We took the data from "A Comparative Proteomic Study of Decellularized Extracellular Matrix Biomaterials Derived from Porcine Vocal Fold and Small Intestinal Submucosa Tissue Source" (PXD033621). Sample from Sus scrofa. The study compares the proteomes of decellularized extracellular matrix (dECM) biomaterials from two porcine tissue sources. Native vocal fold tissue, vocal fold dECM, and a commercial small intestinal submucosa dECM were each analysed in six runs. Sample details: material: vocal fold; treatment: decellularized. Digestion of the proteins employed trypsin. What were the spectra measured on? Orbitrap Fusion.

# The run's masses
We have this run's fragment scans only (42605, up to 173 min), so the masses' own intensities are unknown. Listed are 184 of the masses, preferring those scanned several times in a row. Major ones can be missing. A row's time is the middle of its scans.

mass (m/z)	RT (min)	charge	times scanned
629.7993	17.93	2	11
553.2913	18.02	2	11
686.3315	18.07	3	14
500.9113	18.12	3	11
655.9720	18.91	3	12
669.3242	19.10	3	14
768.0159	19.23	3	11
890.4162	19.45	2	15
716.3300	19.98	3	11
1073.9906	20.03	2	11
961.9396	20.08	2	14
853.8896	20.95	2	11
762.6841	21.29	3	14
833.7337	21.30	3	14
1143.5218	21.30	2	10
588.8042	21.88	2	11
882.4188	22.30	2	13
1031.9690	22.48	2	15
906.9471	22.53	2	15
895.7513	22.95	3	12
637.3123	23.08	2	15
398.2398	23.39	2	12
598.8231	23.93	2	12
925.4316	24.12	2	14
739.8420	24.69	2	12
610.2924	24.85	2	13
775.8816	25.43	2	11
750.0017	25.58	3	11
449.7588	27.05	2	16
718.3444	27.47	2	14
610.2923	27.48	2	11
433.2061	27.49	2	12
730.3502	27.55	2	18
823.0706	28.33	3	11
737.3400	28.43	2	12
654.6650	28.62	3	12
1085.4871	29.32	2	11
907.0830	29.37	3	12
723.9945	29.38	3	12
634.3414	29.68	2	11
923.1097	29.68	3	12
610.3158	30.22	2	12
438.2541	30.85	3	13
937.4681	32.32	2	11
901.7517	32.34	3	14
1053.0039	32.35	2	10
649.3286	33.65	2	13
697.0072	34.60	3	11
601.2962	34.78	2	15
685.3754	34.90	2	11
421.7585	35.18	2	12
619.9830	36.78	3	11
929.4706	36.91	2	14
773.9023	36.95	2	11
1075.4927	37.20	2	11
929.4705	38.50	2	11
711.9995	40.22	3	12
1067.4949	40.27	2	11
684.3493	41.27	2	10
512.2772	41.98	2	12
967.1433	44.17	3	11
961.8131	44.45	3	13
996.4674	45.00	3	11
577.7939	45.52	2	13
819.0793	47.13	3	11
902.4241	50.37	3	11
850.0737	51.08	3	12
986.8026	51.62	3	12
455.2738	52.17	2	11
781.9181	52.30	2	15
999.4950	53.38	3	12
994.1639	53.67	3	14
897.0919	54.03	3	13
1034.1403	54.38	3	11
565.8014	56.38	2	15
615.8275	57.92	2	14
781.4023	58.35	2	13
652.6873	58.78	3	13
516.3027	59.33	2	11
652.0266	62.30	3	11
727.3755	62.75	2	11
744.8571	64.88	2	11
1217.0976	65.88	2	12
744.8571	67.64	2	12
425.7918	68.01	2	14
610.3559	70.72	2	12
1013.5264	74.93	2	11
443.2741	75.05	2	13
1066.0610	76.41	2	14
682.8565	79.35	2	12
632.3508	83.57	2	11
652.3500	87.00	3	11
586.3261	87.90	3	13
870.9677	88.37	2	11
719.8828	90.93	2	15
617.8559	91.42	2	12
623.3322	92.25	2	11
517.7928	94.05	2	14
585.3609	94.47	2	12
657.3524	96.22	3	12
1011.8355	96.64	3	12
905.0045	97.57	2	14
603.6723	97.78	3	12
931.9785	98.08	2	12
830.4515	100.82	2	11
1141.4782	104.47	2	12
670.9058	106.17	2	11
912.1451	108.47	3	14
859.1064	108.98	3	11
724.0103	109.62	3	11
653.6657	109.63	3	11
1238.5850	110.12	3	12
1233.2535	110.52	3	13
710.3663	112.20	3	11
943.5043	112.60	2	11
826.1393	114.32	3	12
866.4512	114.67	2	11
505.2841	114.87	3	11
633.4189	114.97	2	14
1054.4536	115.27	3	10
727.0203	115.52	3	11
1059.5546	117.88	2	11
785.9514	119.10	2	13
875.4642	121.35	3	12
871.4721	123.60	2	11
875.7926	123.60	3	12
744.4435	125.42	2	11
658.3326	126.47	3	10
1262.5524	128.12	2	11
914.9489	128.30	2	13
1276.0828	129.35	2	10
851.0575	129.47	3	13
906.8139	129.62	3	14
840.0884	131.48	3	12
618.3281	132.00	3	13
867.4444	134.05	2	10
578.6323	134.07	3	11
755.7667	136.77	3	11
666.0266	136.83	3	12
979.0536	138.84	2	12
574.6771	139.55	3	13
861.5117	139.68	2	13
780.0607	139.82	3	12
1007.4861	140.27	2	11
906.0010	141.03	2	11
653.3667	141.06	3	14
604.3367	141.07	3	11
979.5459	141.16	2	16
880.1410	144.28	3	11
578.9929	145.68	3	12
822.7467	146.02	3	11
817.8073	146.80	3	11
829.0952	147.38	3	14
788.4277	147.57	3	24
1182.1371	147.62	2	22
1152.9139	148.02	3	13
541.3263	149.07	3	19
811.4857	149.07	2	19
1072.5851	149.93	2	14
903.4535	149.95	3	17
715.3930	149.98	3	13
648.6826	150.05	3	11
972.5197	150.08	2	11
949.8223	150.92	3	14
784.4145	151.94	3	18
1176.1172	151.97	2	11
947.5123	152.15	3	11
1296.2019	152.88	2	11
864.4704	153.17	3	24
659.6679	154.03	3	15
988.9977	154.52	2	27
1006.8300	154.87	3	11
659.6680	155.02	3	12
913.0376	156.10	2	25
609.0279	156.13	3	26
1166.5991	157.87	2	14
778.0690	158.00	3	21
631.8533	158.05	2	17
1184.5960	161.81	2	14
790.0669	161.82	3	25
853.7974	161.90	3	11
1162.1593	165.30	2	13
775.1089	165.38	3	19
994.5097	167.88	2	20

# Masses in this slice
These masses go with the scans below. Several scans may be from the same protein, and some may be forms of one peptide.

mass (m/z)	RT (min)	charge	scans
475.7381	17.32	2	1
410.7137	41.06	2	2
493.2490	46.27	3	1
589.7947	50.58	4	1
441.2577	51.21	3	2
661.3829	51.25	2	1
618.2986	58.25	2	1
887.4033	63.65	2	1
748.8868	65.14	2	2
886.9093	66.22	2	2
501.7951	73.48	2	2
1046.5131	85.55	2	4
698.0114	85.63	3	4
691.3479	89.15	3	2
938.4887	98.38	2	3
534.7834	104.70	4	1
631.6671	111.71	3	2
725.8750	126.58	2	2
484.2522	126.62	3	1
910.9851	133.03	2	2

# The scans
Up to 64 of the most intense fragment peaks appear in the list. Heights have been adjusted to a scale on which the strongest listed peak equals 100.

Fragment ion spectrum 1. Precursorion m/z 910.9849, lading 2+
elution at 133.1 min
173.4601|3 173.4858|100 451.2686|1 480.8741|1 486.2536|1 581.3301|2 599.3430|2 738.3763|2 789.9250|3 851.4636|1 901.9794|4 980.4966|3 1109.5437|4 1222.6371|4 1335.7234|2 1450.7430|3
Fragment ions: 451.27 [y3]; 738.38 [y6]; 851.46 [y7]; 980.50 [y8]; 1109.54 [y9]; 1222.64 [y10]; 1335.72 [y11]; 1450.74 [y12]; 789.93 [y13++]; 486.25 [b4]; 599.34 [b5]; 581.33 [b5-H2O]; 901.98 [parent-H2O++]
Candidate peptides:
#1 EIKDIIEEITADYIR, probability 99%

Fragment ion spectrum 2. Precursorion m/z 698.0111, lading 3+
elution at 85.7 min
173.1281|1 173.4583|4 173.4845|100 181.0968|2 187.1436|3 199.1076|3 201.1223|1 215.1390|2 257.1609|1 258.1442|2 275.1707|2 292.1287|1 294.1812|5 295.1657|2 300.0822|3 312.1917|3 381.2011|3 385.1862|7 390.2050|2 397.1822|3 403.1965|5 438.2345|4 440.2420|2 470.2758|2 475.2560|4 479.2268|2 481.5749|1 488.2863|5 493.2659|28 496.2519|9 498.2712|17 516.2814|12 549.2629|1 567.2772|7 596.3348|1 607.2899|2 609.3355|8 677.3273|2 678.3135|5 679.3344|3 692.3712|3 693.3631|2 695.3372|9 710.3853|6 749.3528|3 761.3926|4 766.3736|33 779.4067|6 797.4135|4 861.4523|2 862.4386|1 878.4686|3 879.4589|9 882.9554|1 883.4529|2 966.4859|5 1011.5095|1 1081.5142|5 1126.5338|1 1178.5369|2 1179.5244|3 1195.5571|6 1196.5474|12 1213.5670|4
Fragment ions: 275.17 [y2]; 438.23 [y3]; 567.28 [y4]; 695.34 [y5]; 766.37 [y6]; 879.46 [y7]; 966.49 [y8]; 1081.51 [y9]; 1196.55 [y10]; 397.18 [b4]; 496.25 [b5]; 609.34 [b6]; 710.39 [b7]; 797.41 [b8]; 1011.51 [b10]; 1126.53 [b11]; 1213.57 [b12]; 257.16 [y2-H2O]; 258.14 [y2-NH3]; 549.26 [y4-H2O]; 677.33 [y5-H2O]; 678.31 [y5-NH3]; 749.35 [y6-NH3]; 861.45 [y7-H2O]; 862.44 [y7-NH3]; 1178.54 [y10-H2O]; 1179.52 [y10-NH3]; 479.23 [b5-NH3]; 692.37 [b7-H2O]; 693.36 [b7-NH3]; 779.41 [b8-H2O]; 878.47 [b9-H2O]; 1195.56 [b12-H2O]; 173.13 [SL-CO internal]; 187.14 [LT-CO internal]; 201.12 [SL internal]; 215.14 [LT internal]; 292.13 [YQ internal]
Candidate peptides:
#1 NPNAVLTSVDDSLAQEYQK, probability 99%

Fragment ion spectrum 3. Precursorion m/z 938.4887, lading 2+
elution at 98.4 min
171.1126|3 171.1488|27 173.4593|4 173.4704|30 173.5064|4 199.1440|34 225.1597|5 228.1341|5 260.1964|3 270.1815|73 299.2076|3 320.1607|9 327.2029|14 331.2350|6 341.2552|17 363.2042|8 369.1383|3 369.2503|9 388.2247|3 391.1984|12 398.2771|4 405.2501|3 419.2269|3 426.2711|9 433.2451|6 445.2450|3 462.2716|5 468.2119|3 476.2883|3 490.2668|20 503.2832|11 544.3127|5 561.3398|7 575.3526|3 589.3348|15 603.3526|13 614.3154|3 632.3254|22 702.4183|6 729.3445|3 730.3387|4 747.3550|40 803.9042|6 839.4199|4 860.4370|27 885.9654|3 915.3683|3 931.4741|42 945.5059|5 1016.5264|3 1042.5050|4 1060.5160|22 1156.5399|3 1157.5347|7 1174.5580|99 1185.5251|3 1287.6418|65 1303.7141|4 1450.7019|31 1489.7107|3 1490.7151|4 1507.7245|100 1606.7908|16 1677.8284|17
Fragment ions: 260.20 [y2]; 331.24 [y3]; 503.28 [y5]; 632.33 [y6]; 747.36 [y7]; 860.44 [y8]; 931.47 [y9]; 1060.52 [y10]; 1174.56 [y11]; 1287.64 [y12]; 1450.70 [y13]; 1507.72 [y14]; 1606.79 [y15]; 803.90 [y15++]; 1677.83 [y16]; 839.42 [y16++]; 199.14 [b2]; 270.18 [b3]; 369.25 [b4]; 426.27 [b5]; 589.33 [b6]; 702.42 [b7]; 945.51 [b9]; 614.32 [y6-H2O]; 729.34 [y7-H2O]; 1042.51 [y10-H2O]; 1156.54 [y11-H2O]; 1157.53 [y11-NH3]; 1489.71 [y14-H2O]; 171.15 [a2]; 341.26 [a4]; 398.28 [a5]; 561.34 [a6]; 171.11 [VA internal]; 228.13 [IN internal]; 320.16 [VGY internal]; 327.20 [VAVG internal]; 391.20 [YIN internal]; 433.25 [VGYI internal]; 1490.72 [y14-H2O 13C]
Candidate peptides:
#1 VVAVGYINEAIDEGDALK, probability 99%

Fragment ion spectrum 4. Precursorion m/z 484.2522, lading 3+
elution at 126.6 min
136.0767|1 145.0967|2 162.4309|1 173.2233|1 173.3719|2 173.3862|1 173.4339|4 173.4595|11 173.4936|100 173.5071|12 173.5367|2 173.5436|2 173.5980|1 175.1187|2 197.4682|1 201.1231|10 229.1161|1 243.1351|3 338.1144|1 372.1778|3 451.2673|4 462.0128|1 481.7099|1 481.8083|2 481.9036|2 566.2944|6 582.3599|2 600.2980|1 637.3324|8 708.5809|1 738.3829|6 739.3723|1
Against scan 1, the neutral mass is about 370.22 Da lighter. Shared peaks include that scan's y3 and y6. Moved by the same mass: scan 1's b5 to 229.12 (b2 here).
Fragment ions: 175.12 [y1]; 451.27 [y3]; 566.29 [y4]; 637.33 [y5]; 738.38 [y6]; 229.12 [b2]; 600.30 [b5]; 201.12 [a2]; 372.18 [IEE internal]; 136.08 [imm Y]
Candidate peptides:
#1 DIIEEITADYIR, probability 99%

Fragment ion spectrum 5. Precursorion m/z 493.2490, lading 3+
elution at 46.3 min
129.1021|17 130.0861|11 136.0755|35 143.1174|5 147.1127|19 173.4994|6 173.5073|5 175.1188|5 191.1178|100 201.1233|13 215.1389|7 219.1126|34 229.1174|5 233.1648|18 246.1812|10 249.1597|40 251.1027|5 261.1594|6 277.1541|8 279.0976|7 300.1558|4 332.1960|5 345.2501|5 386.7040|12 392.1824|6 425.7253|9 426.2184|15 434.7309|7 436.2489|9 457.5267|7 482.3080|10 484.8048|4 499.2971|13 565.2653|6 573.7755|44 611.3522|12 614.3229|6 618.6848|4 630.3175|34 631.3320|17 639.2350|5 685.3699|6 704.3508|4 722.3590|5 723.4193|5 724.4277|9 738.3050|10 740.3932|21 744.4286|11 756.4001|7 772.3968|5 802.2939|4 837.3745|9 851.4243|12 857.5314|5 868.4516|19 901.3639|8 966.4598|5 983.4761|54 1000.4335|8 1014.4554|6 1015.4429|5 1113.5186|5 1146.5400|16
Fragment ions: 147.11 [y1]; 246.18 [y2]; 345.25 [y3]; 482.31 [y4]; 611.35 [y5]; 740.39 [y6]; 868.45 [y7]; 434.73 [y7++]; 983.48 [y8]; 1146.54 [y9]; 573.78 [y9++]; 630.32 [y10++]; 219.11 [b2]; 332.20 [b3]; 129.10 [y1-H2O]; 130.09 [y1-NH3]; 851.42 [y7-NH3]; 425.73 [y7-H2O++]; 426.22 [y7-NH3++]; 966.46 [y8-NH3]; 565.27 [y9-NH3++]; 191.12 [a2]; 233.16 [FL-CO internal]; 249.16 [LY-CO internal]; 251.10 [YD-CO internal]; 261.16 [FL internal]; 277.15 [LY internal]; 279.10 [YD internal]; 392.18 [LYD internal]; 136.08 [imm Y]
Candidate peptides:
#1 AFLYDQEEHVVK, probability 99%

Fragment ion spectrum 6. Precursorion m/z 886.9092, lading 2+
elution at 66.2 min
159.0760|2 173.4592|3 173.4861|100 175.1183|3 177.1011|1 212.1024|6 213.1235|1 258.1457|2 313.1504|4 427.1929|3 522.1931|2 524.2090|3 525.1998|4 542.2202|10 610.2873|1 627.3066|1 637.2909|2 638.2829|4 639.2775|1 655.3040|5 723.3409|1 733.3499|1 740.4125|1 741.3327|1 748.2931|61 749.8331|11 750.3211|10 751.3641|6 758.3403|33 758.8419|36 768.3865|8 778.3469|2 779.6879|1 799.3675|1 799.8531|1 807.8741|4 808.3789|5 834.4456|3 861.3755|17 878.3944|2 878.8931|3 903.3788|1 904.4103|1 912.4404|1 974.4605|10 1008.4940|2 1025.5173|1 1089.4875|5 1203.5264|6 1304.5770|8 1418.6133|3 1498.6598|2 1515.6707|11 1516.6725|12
Fragment ions: 175.12 [y1]; 522.19 [y4]; 748.29 [y6]; 861.38 [y7]; 974.46 [y8]; 1089.49 [y9]; 1203.53 [y10]; 1304.58 [y11]; 1418.61 [y12]; 1515.67 [y13]; 758.34 [y13++]; 807.87 [y14++]; 159.08 [b2]; 258.15 [b3]; 912.44 [b9]; 1025.52 [b10]; 749.83 [y13-NH3++]; 1008.49 [b10-NH3]; 878.39 [parent-NH3++]; 212.10 [PN internal]; 313.15 [PNT internal]; 427.19 [PNTN internal]; 542.22 [PNTND internal]; 655.30 [PNTNDI internal]; 758.84 [y13++ 13C]; 808.38 [y14++ 13C]; 878.89 [parent-NH3++ 13C]; 1516.67 [y13 13C]
Candidate peptides:
#1 SAVPNTNDIIPEC(cm)ADR, probability 99%

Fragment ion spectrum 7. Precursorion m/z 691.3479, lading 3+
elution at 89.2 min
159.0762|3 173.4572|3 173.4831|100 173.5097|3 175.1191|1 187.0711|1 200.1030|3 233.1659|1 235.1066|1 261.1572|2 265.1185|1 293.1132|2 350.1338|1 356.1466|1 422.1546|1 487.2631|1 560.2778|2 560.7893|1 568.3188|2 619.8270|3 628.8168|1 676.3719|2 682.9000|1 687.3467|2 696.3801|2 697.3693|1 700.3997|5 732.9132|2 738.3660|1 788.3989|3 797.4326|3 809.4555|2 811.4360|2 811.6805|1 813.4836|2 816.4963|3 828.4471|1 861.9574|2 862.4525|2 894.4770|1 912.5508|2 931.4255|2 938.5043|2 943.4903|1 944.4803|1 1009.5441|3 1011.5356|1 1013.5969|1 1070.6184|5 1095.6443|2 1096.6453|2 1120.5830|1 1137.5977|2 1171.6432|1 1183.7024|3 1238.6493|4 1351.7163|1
Fragment ions: 261.16 [y2]; 568.32 [y5]; 696.38 [y6]; 809.46 [y7]; 938.50 [y8]; 1009.54 [y9]; 1137.60 [y10]; 1238.65 [y11]; 619.83 [y11++]; 1351.72 [y12]; 676.37 [y12++]; 732.91 [y13++]; 797.43 [y14++]; 861.96 [y15++]; 943.49 [y16++]; 187.07 [b2]; 350.13 [b3]; 1120.58 [y10-NH3]; 560.79 [y10-NH3++]; 159.08 [a2]; 422.15 [YEE internal]; 862.45 [y15++ 13C]
Candidate peptides:
#1 DAYEELLTQAEIQGHINK, probability 99%

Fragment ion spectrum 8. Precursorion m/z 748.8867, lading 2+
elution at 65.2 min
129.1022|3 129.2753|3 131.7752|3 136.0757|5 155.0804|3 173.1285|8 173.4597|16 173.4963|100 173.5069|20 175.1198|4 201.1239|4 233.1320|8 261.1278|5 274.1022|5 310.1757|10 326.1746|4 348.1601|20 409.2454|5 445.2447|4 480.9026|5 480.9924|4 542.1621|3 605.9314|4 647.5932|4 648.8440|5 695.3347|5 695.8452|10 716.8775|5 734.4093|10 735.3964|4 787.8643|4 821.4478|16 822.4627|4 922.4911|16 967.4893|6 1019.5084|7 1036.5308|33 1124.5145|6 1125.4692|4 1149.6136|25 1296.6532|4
Fragment ions: 310.18 [y2]; 409.25 [y3]; 734.41 [y6]; 821.45 [y7]; 922.49 [y8]; 1036.53 [y9]; 1149.61 [y10]; 1296.65 [y11]; 201.12 [b2]; 348.16 [b3]; 129.10 [y1-H2O]; 1019.51 [y9-NH3]; 173.13 [a2]; 326.17 [PVE internal]; 136.08 [imm Y]
Candidate peptides:
#1 SLM(ox)INTSPVEVYK, probability 99%

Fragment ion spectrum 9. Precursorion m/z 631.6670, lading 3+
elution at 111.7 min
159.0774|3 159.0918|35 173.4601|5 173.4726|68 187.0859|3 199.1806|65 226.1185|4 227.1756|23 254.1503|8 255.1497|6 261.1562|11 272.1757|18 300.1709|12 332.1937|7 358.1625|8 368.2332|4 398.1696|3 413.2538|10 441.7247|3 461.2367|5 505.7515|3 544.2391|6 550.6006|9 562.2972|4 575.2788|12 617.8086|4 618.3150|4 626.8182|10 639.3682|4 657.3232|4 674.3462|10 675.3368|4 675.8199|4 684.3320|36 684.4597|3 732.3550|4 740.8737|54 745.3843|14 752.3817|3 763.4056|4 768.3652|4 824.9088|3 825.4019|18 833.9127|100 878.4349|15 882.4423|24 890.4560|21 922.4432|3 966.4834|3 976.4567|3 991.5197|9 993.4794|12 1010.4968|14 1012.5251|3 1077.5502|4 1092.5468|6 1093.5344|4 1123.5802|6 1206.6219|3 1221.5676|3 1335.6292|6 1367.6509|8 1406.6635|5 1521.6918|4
Fragment ions: 261.16 [y2]; 332.19 [y3]; 461.24 [y4]; 575.28 [y5]; 674.35 [y6]; 745.38 [y7]; 882.44 [y8]; 441.72 [y8++]; 1010.50 [y9]; 505.75 [y9++]; 1123.58 [y10]; 562.30 [y10++]; 626.82 [y11++]; 1367.65 [y12]; 684.33 [y12++]; 740.87 [y13++]; 833.91 [y14++]; 890.46 [y15++]; 227.18 [b2]; 413.25 [b3]; 657.32 [y6-NH3]; 993.48 [y9-NH3]; 617.81 [y11-H2O++]; 675.82 [y12-NH3++]; 732.36 [y13-NH3++]; 824.91 [y14-H2O++]; 825.40 [y14-NH3++]; 199.18 [a2]; 272.18 [LW-CO internal]; 300.17 [LW internal]; 358.16 [LDE internal]; 544.24 [WLDE internal]; 159.09 [imm W]; 618.32 [y11-H2O++ 13C]
Candidate peptides:
#1 ILWLDEIQHAVNEANK, probability 99%

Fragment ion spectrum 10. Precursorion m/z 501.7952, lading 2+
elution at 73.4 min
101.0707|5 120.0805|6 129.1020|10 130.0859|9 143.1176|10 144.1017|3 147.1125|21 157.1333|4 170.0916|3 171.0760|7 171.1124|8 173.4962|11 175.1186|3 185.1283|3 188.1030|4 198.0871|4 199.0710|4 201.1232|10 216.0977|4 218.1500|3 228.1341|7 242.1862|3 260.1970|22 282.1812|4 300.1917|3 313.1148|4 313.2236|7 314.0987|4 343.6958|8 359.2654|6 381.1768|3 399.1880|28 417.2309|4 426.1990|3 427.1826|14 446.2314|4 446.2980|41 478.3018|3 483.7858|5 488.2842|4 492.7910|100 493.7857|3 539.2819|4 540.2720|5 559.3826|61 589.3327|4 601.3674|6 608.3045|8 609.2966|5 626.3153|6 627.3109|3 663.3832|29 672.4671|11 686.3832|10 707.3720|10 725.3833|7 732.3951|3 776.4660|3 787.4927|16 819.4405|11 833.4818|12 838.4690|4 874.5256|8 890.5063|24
Fragment ions: 147.11 [y1]; 260.20 [y2]; 359.27 [y3]; 446.30 [y4]; 559.38 [y5]; 672.47 [y6]; 787.49 [y7]; 874.53 [y8]; 216.10 [b2]; 129.10 [y1-H2O]; 130.09 [y1-NH3]; 242.19 [y2-H2O]; 198.09 [b2-H2O]; 199.07 [b2-NH3]; 313.11 [b3-H2O]; 314.10 [b3-NH3]; 426.20 [b4-H2O]; 427.18 [b4-NH3]; 539.28 [b5-H2O]; 540.27 [b5-NH3]; 626.32 [b6-H2O]; 725.38 [b7-H2O]; 838.47 [b8-H2O]; 101.07 [a1]; 188.10 [a2]; 492.79 [parent-H2O++]; 201.12 [LS internal]; 282.18 [LSV-H2O internal]; 300.19 [LSV internal]
Candidate peptides:
#1 QSDILSVLK, probability 99%

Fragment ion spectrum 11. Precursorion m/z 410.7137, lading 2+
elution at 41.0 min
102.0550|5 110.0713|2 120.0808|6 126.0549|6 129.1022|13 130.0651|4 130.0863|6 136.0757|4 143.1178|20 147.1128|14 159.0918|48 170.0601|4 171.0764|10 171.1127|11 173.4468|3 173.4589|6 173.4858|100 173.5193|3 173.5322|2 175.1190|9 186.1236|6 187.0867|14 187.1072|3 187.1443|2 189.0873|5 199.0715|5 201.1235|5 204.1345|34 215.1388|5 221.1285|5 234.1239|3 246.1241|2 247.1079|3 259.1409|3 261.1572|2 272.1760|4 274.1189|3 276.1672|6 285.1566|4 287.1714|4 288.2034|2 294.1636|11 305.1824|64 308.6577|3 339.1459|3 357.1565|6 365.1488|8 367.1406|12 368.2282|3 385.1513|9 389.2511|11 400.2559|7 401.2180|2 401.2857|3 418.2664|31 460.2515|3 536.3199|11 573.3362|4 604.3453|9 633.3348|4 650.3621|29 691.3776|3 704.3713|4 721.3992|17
Fragment ions: 147.11 [y1]; 204.13 [y2]; 305.18 [y3]; 418.27 [y4]; 604.35 [y5]; 691.38 [y6]; 129.10 [y1-H2O]; 130.09 [y1-NH3]; 186.12 [y2-H2O]; 187.11 [y2-NH3]; 287.17 [y3-H2O]; 400.26 [y4-H2O]; 201.12 [y4-NH3++]; 294.16 [y5-NH3++]; 199.07 [b2-H2O]; 385.15 [b3-H2O]; 102.06 [a1]; 189.09 [a2]; 187.14 [LT-CO internal]; 215.14 [LT internal]; 246.12 [SW-CO internal]; 274.12 [SW internal]; 401.22 [WLT internal]; 159.09 [imm W]
Candidate peptides:
#1 ESWLTGK, probability 99%
Probably co-isolated: VANFLTR [z=2] - 171.11 [b2]; 175.12 [y1]; 276.17 [y2]; 285.16 [b3]; 389.25 [y3]; 536.32 [y4]; 650.36 [y5]; 721.40 [y6]

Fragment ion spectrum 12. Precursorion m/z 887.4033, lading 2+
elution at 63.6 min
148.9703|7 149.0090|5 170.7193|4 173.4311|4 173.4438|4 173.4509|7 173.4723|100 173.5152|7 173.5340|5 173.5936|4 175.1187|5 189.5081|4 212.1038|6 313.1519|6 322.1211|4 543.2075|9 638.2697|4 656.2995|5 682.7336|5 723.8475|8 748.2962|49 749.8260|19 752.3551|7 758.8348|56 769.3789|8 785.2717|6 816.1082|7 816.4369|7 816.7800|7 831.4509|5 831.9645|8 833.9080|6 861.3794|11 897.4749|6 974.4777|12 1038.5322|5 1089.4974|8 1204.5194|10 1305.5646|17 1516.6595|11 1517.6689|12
Relative to scan 6, the neutral mass is about 0.99 Da heavier. Recurring here: scan 6's y1, y6, y7 and y9. Moved by the same mass, divided by the ion's charge: that scan's y10 to 1204.52, y11 to 1305.56, y13 to 1516.66, y13++ to 758.83.
Fragment ions: 175.12 [y1]; 748.30 [y6]; 861.38 [y7]; 1089.50 [y9]; 1204.52 [y10]; 1305.56 [y11]; 1516.66 [y13]; 758.83 [y13++]; 749.83 [y13-H2O++]; 212.10 [PN internal]; 313.15 [PNT internal]; 543.21 [PNTN(deam)D internal]; 1517.67 [y13 13C]
Candidate peptides:
#1 SAVPNTN(deam)DIIPEC(cm)ADR, probability 99%

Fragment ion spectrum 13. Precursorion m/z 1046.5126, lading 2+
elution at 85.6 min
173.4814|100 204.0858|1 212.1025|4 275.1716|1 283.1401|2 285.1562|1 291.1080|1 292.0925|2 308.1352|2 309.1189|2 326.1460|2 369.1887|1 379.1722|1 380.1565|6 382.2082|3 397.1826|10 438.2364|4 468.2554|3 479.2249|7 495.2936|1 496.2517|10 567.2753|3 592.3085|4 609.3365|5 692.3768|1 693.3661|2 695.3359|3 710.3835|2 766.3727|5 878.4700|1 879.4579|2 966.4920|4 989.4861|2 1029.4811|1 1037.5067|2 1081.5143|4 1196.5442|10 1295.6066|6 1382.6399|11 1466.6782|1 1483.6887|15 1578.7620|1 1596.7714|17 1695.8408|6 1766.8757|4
Same neutral mass as scan 2, in a different charge state and at about the same time. Shared peaks include that scan's y3, y4, y5, y6, y7, y8, y9 and y10.
Fragment ions: 275.17 [y2]; 438.24 [y3]; 567.28 [y4]; 695.34 [y5]; 766.37 [y6]; 879.46 [y7]; 966.49 [y8]; 1081.51 [y9]; 1196.54 [y10]; 1295.61 [y11]; 1382.64 [y12]; 1483.69 [y13]; 1596.77 [y14]; 1695.84 [y15]; 1766.88 [y16]; 989.49 [y18++]; 212.10 [b2]; 326.15 [b3]; 397.18 [b4]; 496.25 [b5]; 609.34 [b6]; 710.38 [b7]; 1466.68 [y13-NH3]; 1578.76 [y14-H2O]; 308.14 [b3-H2O]; 309.12 [b3-NH3]; 379.17 [b4-H2O]; 380.16 [b4-NH3]; 479.22 [b5-NH3]; 592.31 [b6-NH3]; 692.38 [b7-H2O]; 878.47 [b9-H2O]; 369.19 [a4]; 468.26 [a5]; 1037.51 [parent-H2O++]; 283.14 [PNA internal]; 285.16 [NAV internal]; 382.21 [PNAV internal]; 495.29 [PNAVL internal]
Candidate peptides:
#1 NPNAVLTSVDDSLAQEYQK, probability 99%

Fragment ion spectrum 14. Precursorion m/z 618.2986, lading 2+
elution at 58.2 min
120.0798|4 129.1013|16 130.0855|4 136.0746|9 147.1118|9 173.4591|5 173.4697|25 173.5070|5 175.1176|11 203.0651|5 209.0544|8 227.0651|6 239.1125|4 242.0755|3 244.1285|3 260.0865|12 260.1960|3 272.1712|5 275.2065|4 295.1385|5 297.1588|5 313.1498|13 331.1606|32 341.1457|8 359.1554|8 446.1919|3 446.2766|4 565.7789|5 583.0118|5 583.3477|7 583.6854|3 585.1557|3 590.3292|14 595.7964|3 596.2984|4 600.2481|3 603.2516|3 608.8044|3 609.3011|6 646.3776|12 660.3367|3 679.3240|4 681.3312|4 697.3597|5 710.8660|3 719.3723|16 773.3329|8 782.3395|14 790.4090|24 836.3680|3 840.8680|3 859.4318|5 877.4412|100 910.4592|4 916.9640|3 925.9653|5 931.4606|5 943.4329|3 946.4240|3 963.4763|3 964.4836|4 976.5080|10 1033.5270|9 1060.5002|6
Fragment ions: 147.11 [y1]; 260.20 [y2]; 446.28 [y3]; 590.33 [y5]; 719.37 [y6]; 790.41 [y7]; 877.44 [y8]; 976.51 [y9]; 1033.53 [y10]; 203.07 [b2]; 260.09 [b3]; 359.16 [b4]; 446.19 [b5]; 129.10 [y1-H2O]; 130.09 [y1-NH3]; 859.43 [y8-H2O]; 565.78 [y11-H2O++]; 242.08 [b3-H2O]; 341.15 [b4-H2O]; 331.16 [a4]; 244.13 [GVS internal]
Candidate peptides:
#1 SN(deam)GVSAEGSWLK, probability 98%

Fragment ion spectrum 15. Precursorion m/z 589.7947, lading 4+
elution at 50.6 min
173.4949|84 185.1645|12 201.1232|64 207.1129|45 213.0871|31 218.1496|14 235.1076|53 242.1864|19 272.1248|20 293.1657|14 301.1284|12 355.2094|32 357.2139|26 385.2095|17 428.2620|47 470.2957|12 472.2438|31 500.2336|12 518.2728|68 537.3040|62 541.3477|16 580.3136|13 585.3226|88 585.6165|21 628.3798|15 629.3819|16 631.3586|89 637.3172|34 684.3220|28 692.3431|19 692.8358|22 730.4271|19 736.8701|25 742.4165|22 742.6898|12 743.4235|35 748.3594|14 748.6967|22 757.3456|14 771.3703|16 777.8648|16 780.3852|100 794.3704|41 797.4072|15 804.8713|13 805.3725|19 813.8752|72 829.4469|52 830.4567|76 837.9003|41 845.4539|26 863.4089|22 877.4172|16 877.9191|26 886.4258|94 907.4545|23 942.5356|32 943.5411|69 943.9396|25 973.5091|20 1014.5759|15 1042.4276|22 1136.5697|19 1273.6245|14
Fragment ions: 218.15 [y2]; 355.21 [y3]; 518.27 [y4]; 631.36 [y5]; 730.43 [y6]; 845.45 [y7]; 973.51 [y8]; 1136.57 [y9]; 1273.62 [y10]; 637.32 [y10++]; 736.87 [y12++]; 780.39 [y13++]; 837.90 [y14++]; 886.43 [y15++]; 943.94 [y16++]; 748.36 [y19+++]; 242.19 [b2]; 357.21 [b3]; 470.30 [b4]; 585.32 [b5]; 293.17 [b5++]; 797.41 [b7]; 813.88 [b14++]; 863.41 [b15++]; 201.12 [y2-NH3]; 692.84 [y11-NH3++]; 771.37 [y13-H2O++]; 877.42 [y15-H2O++]; 877.92 [y15-NH3++]; 804.87 [b14-H2O++]; 213.09 [DP internal]; 301.13 [HY internal]; 472.24 [KDID internal]; 748.70 [y19+++ 13C]; 805.37 [b14-H2O++ 13C]
Candidate peptides:
#1 IKDIDPDSAQHYQDVLYHAK, probability 99%
Probably co-isolated: YALSNSIGPVR [z=2] - 235.11 [b2]; 428.26 [y4]; 541.35 [y5]; 628.38 [y6]; 742.42 [y7]; 942.54 [y9]

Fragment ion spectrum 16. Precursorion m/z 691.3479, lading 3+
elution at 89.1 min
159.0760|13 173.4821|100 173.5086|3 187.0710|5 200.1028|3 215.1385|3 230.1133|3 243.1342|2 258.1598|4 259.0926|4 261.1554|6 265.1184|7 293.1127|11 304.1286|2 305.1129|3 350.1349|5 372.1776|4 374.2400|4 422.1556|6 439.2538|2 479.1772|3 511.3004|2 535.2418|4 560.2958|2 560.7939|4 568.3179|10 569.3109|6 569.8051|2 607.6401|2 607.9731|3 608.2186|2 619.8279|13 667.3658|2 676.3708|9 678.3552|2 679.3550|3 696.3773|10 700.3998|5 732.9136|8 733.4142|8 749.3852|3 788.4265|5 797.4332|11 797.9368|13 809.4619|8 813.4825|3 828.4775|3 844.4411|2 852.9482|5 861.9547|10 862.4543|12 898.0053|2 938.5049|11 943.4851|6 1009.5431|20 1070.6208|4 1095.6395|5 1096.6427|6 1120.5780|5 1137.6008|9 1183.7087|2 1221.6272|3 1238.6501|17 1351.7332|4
The same precursor as scan 7 and at about the same time. The peaks in common include scan 7's y11, y11++, y12, y12++, y13++, y14++, y15++ and y16++.
Fragment ions: 261.16 [y2]; 374.24 [y3]; 511.30 [y4]; 568.32 [y5]; 696.38 [y6]; 809.46 [y7]; 938.50 [y8]; 1009.54 [y9]; 1137.60 [y10]; 1238.65 [y11]; 619.83 [y11++]; 1351.73 [y12]; 676.37 [y12++]; 732.91 [y13++]; 797.43 [y14++]; 861.95 [y15++]; 943.49 [y16++]; 187.07 [b2]; 350.13 [b3]; 479.18 [b4]; 608.22 [b5]; 679.36 [y6-NH3]; 1120.58 [y10-NH3]; 560.30 [y10-H2O++]; 560.79 [y10-NH3++]; 1221.63 [y11-NH3]; 667.37 [y12-H2O++]; 788.43 [y14-H2O++]; 852.95 [y15-H2O++]; 159.08 [a2]; 200.10 [QA internal]; 215.14 [LT internal]; 230.11 [TQ internal]; 243.13 [EL internal]; 259.09 [EE internal]; 265.12 [YE-CO internal]; 293.11 [YE internal]; 372.18 [EEL internal]; 422.16 [YEE internal]; 535.24 [YEEL internal]; 733.41 [y13++ 13C]; 797.94 [y14++ 13C]; 862.45 [y15++ 13C]
Candidate peptides:
#1 DAYEELLTQAEIQGHINK, probability 99%

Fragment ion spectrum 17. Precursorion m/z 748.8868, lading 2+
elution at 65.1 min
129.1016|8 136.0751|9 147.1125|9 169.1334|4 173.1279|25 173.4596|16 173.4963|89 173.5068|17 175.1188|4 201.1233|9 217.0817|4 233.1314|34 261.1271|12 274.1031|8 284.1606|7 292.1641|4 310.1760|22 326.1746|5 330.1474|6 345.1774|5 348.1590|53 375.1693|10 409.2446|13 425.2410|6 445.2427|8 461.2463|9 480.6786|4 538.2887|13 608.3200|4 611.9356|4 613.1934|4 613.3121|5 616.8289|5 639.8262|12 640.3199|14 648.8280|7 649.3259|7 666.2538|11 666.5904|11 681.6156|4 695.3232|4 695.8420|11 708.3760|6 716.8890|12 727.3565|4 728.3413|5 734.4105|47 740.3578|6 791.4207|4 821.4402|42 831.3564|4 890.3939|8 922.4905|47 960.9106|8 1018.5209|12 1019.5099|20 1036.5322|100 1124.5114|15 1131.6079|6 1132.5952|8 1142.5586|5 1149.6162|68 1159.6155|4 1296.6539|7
Same precursor as scan 8 and at about the same time. The peaks in common include that scan's y2, y3, y6, y7, y8, y9, y10 and y11.
Fragment ions: 147.11 [y1]; 310.18 [y2]; 409.24 [y3]; 538.29 [y4]; 734.41 [y6]; 821.44 [y7]; 922.49 [y8]; 1036.53 [y9]; 1149.62 [y10]; 1296.65 [y11]; 648.83 [y11++]; 201.12 [b2]; 348.16 [b3]; 461.25 [b4]; 129.10 [y1-H2O]; 292.16 [y2-H2O]; 1018.52 [y9-H2O]; 1019.51 [y9-NH3]; 1131.61 [y10-H2O]; 1132.60 [y10-NH3]; 616.83 [y11-CH4SO++]; 639.83 [y11-H2O++]; 640.32 [y11-NH3++]; 284.16 [b3-CH4SO]; 330.15 [b3-H2O]; 173.13 [a2]; 716.89 [parent-CH4SO++]; 233.13 [LM(ox)-CO internal]; 261.13 [LM(ox) internal]; 375.17 [M(ox)IN internal]; 425.24 [PVEV internal]; 136.08 [imm Y]; 649.33 [y11++ 13C]
Candidate peptides:
#1 SLM(ox)INTSPVEVYK, probability 99%

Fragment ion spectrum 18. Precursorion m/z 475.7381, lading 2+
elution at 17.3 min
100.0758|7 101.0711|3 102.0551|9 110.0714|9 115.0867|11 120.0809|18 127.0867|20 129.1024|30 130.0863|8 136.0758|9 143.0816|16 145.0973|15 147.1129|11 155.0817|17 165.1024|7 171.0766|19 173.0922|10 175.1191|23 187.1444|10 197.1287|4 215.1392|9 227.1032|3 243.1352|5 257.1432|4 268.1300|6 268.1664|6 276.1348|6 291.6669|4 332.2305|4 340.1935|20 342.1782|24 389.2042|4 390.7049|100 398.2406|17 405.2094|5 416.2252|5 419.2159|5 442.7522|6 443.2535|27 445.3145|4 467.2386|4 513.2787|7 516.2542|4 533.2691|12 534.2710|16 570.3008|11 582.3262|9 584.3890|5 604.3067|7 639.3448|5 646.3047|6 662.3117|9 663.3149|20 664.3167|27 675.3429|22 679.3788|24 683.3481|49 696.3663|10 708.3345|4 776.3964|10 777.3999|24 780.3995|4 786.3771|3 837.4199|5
Fragment ions: 175.12 [y1]; 416.23 [y4]; 604.31 [y6]; 675.34 [y7]; 276.13 [b2]; 786.38 [y8-NH3]; 101.07 [imm Q]; 120.08 [imm F]
Candidate peptides:
#1 FQATSSGPR, probability 90%

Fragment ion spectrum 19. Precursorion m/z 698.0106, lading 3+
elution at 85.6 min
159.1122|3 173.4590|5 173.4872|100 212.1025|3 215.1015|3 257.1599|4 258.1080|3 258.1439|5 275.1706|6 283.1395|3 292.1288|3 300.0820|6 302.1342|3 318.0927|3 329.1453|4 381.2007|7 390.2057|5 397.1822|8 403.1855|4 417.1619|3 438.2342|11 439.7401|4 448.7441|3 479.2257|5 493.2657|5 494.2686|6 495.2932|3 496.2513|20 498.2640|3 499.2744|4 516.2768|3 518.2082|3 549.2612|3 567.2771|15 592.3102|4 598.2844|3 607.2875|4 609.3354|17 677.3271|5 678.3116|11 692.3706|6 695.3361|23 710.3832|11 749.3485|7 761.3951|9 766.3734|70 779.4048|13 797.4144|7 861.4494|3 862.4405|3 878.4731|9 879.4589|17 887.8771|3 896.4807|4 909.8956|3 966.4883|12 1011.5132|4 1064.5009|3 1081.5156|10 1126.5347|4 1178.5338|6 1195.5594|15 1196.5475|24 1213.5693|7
The same neutral mass as scan 13, at another charge and at about the same time. The peaks in common include scan 13's y3, y4, y5, y6, y7, y8, y9 and y10.
Fragment ions: 275.17 [y2]; 438.23 [y3]; 567.28 [y4]; 695.34 [y5]; 766.37 [y6]; 879.46 [y7]; 966.49 [y8]; 1081.52 [y9]; 1196.55 [y10]; 212.10 [b2]; 397.18 [b4]; 496.25 [b5]; 609.34 [b6]; 710.38 [b7]; 797.41 [b8]; 896.48 [b9]; 1011.51 [b10]; 1126.53 [b11]; 1213.57 [b12]; 257.16 [y2-H2O]; 258.14 [y2-NH3]; 549.26 [y4-H2O]; 677.33 [y5-H2O]; 678.31 [y5-NH3]; 749.35 [y6-NH3]; 861.45 [y7-H2O]; 1178.53 [y10-H2O]; 479.23 [b5-NH3]; 592.31 [b6-NH3]; 692.37 [b7-H2O]; 779.40 [b8-H2O]; 878.47 [b9-H2O]; 1195.56 [b12-H2O]; 215.10 [VD internal]; 258.11 [QE internal]; 283.14 [PNA internal]; 292.13 [YQ internal]; 300.08 [DDS-H2O internal]; 302.13 [SVD internal]; 318.09 [DDS internal]; 329.15 [AQE internal]; 403.19 [TSVD internal]; 417.16 [SVDD internal]; 495.29 [PNAVL internal]
Candidate peptides:
#1 NPNAVLTSVDDSLAQEYQK, probability 95%

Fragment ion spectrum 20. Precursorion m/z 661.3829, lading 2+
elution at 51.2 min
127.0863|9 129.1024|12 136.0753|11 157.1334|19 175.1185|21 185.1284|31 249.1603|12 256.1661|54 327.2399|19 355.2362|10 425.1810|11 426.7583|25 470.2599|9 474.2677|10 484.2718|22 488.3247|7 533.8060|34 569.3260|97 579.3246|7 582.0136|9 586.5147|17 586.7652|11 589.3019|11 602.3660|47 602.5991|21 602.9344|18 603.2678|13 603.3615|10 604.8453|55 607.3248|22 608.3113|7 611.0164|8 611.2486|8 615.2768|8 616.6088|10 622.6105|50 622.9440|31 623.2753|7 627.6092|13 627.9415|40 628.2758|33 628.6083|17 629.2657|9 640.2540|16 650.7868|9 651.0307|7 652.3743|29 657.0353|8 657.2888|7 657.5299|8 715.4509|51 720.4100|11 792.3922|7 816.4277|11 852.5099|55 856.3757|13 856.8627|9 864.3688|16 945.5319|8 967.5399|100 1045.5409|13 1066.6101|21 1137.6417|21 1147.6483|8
Fragment ions: 175.12 [y1]; 488.32 [y4]; 602.37 [y5]; 715.45 [y6]; 852.51 [y7]; 426.76 [y7++]; 967.54 [y8]; 484.27 [y8++]; 1066.61 [y9]; 533.81 [y9++]; 1137.64 [y10]; 569.33 [y10++]; 604.85 [y11++]; 185.13 [b2]; 256.17 [b3]; 355.24 [b4]; 470.26 [b5]; 607.32 [b6]; 720.41 [b7]; 1147.65 [b11]; 157.13 [a2]; 327.24 [a4]; 579.32 [a6]; 652.37 [parent-H2O++]
Candidate peptides:
#1 LAAVDHINTVLR, probability 99%

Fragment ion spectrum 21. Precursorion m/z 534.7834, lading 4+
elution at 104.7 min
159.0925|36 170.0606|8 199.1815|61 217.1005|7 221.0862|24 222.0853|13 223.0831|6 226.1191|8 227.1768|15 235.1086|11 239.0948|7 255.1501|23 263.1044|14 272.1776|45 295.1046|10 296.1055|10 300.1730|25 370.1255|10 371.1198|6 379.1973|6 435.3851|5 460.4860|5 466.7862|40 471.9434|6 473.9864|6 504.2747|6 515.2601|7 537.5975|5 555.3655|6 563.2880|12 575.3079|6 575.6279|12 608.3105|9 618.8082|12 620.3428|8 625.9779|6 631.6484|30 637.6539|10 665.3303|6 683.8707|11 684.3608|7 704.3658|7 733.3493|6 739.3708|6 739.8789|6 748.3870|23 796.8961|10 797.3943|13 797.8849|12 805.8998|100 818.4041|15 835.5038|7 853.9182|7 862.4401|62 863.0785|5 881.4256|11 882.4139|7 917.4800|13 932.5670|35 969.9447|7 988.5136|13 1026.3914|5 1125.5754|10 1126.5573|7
Relative to scan 9, the neutral mass is about 243.13 Da heavier. The peaks in common include scan 9's b2. Moved by the same mass: scan 9's y2 to 504.27 (y4 here), y3 to 575.31 (y5 here), y4 to 704.37 (y6 here), y5 to 818.40 (y7 here), y6 to 917.48 (y8 here).
Fragment ions: 504.27 [y4]; 575.31 [y5]; 704.37 [y6]; 818.40 [y7]; 917.48 [y8]; 988.51 [y9]; 1125.58 [y10]; 563.29 [y10++]; 683.87 [y12++]; 748.39 [y13++]; 805.90 [y14++]; 537.60 [y14+++]; 862.44 [y15++]; 227.18 [b2]; 618.81 [y11-NH3++]; 739.37 [y13-H2O++]; 739.88 [y13-NH3++]; 796.90 [y14-H2O++]; 797.39 [y14-NH3++]; 853.92 [y15-NH3++]; 199.18 [a2]; 272.18 [LW-CO internal]; 300.17 [LW internal]; 159.09 [imm W]
Candidate peptides:
#1 ILWLDEIQHAVNEANKDK, probability 99%

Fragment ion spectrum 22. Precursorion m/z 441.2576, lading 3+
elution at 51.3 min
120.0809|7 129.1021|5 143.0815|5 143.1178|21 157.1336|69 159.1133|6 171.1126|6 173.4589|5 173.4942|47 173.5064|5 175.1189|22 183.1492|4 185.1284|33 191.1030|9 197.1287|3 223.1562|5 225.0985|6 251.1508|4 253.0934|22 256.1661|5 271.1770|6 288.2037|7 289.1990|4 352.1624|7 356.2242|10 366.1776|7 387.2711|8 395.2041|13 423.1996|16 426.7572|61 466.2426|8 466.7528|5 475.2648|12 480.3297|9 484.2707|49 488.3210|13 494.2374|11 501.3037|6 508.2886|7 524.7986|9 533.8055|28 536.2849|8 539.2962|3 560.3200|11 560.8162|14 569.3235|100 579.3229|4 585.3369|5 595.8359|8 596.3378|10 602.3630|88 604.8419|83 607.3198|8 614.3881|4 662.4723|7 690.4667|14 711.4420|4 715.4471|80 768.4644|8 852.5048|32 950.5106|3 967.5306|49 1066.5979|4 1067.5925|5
Same neutral mass as scan 20, in a different charge state and at about the same time. The peaks in common include that scan's y7, y7++, y8, y8++, y9, y9++, y10++ and y11++.
Fragment ions: 175.12 [y1]; 288.20 [y2]; 387.27 [y3]; 488.32 [y4]; 602.36 [y5]; 715.45 [y6]; 852.50 [y7]; 426.76 [y7++]; 967.53 [y8]; 484.27 [y8++]; 1066.60 [y9]; 533.81 [y9++]; 569.32 [y10++]; 604.84 [y11++]; 185.13 [b2]; 256.17 [b3]; 607.32 [b6]; 271.18 [y2-NH3]; 585.34 [y5-NH3]; 950.51 [y8-NH3]; 475.26 [y8-H2O++]; 524.80 [y9-H2O++]; 560.32 [y10-H2O++]; 560.82 [y10-NH3++]; 595.84 [y11-H2O++]; 157.13 [a2]; 579.32 [a6]; 143.08 [AA internal]; 143.12 [AV-CO internal]; 171.11 [AV internal]; 223.16 [HI-CO internal]; 225.10 [DH-CO internal]; 251.15 [HI internal]; 253.09 [DH internal]; 352.16 [VDH internal]; 366.18 [DHI internal]; 423.20 [AVDH internal]; 466.24 [HINT internal]; 596.34 [y11-H2O++ 13C]; 1067.59 [y9 13C]
Candidate peptides:
#1 LAAVDHINTVLR, probability 99%

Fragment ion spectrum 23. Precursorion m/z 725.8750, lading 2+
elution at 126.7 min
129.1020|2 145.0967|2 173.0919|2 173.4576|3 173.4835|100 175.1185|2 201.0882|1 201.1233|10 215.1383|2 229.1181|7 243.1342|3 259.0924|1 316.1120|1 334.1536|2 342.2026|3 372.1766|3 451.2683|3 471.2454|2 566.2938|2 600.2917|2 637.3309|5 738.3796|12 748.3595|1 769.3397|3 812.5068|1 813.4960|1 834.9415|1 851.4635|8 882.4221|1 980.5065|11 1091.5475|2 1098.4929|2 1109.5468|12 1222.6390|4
The same neutral mass as scan 4, in a different charge state and at about the same time. The peaks in common include scan 4's b2, b5, y1, y3, y4, y5 and y6.
Fragment ions: 175.12 [y1]; 451.27 [y3]; 566.29 [y4]; 637.33 [y5]; 738.38 [y6]; 851.46 [y7]; 980.51 [y8]; 1109.55 [y9]; 1222.64 [y10]; 229.12 [b2]; 342.20 [b3]; 471.25 [b4]; 600.29 [b5]; 1091.55 [y9-H2O]; 201.12 [a2]; 372.18 [IEE internal]
Candidate peptides:
#1 DIIEEITADYIR, probability 99%

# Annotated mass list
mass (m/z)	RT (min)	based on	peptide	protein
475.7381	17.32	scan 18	FQATSSGPR	IQGAP2
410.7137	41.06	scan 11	ESWLTGK	IQGAP2
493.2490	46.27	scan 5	AFLYDQEEHVVK	IQGAP2
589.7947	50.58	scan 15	IKDIDPDSAQHYQDVLYHAK	IQGAP2
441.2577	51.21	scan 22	LAAVDHINTVLR	IQGAP2
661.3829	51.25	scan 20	LAAVDHINTVLR	IQGAP2
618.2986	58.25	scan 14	SN(deam)GVSAEGSWLK	IQGAP2
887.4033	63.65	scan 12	SAVPNTN(deam)DIIPEC(cm)ADR	IQGAP2
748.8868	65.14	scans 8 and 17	SLM(ox)INTSPVEVYK	IQGAP2
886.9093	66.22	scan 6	SAVPNTNDIIPEC(cm)ADR	IQGAP2
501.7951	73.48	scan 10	QSDILSVLK	IQGAP2
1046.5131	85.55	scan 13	NPNAVLTSVDDSLAQEYQK	IQGAP2
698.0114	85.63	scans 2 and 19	NPNAVLTSVDDSLAQEYQK	IQGAP2
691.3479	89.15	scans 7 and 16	DAYEELLTQAEIQGHINK	IQGAP2
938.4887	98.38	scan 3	VVAVGYINEAIDEGDALK	IQGAP2
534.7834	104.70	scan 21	ILWLDEIQHAVNEANKDK	IQGAP2
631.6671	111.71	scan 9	ILWLDEIQHAVNEANK	IQGAP2
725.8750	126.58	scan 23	DIIEEITADYIR	IQGAP2
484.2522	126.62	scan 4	DIIEEITADYIR	IQGAP2
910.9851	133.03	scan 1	EIKDIIEEITADYIR	IQGAP2

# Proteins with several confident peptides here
- Scans 1, 2, 3, 4, 5, 6, 7, 8, 9, 10, 11, 12, 13, 14, 15, 16, 17, 18, 19, 20, 21, 22 and 23: 16 peptides of IQ motif containing GTPase activating protein 2 (IQGAP2, A0A8D2A983). These scans cover residues 239-257, 283-300, 304-315, 454-471, 483-502, 515-532, 554-578, 591-602, 632-653, 667-675, 685-696 and 997-1009 of its 1575 residues.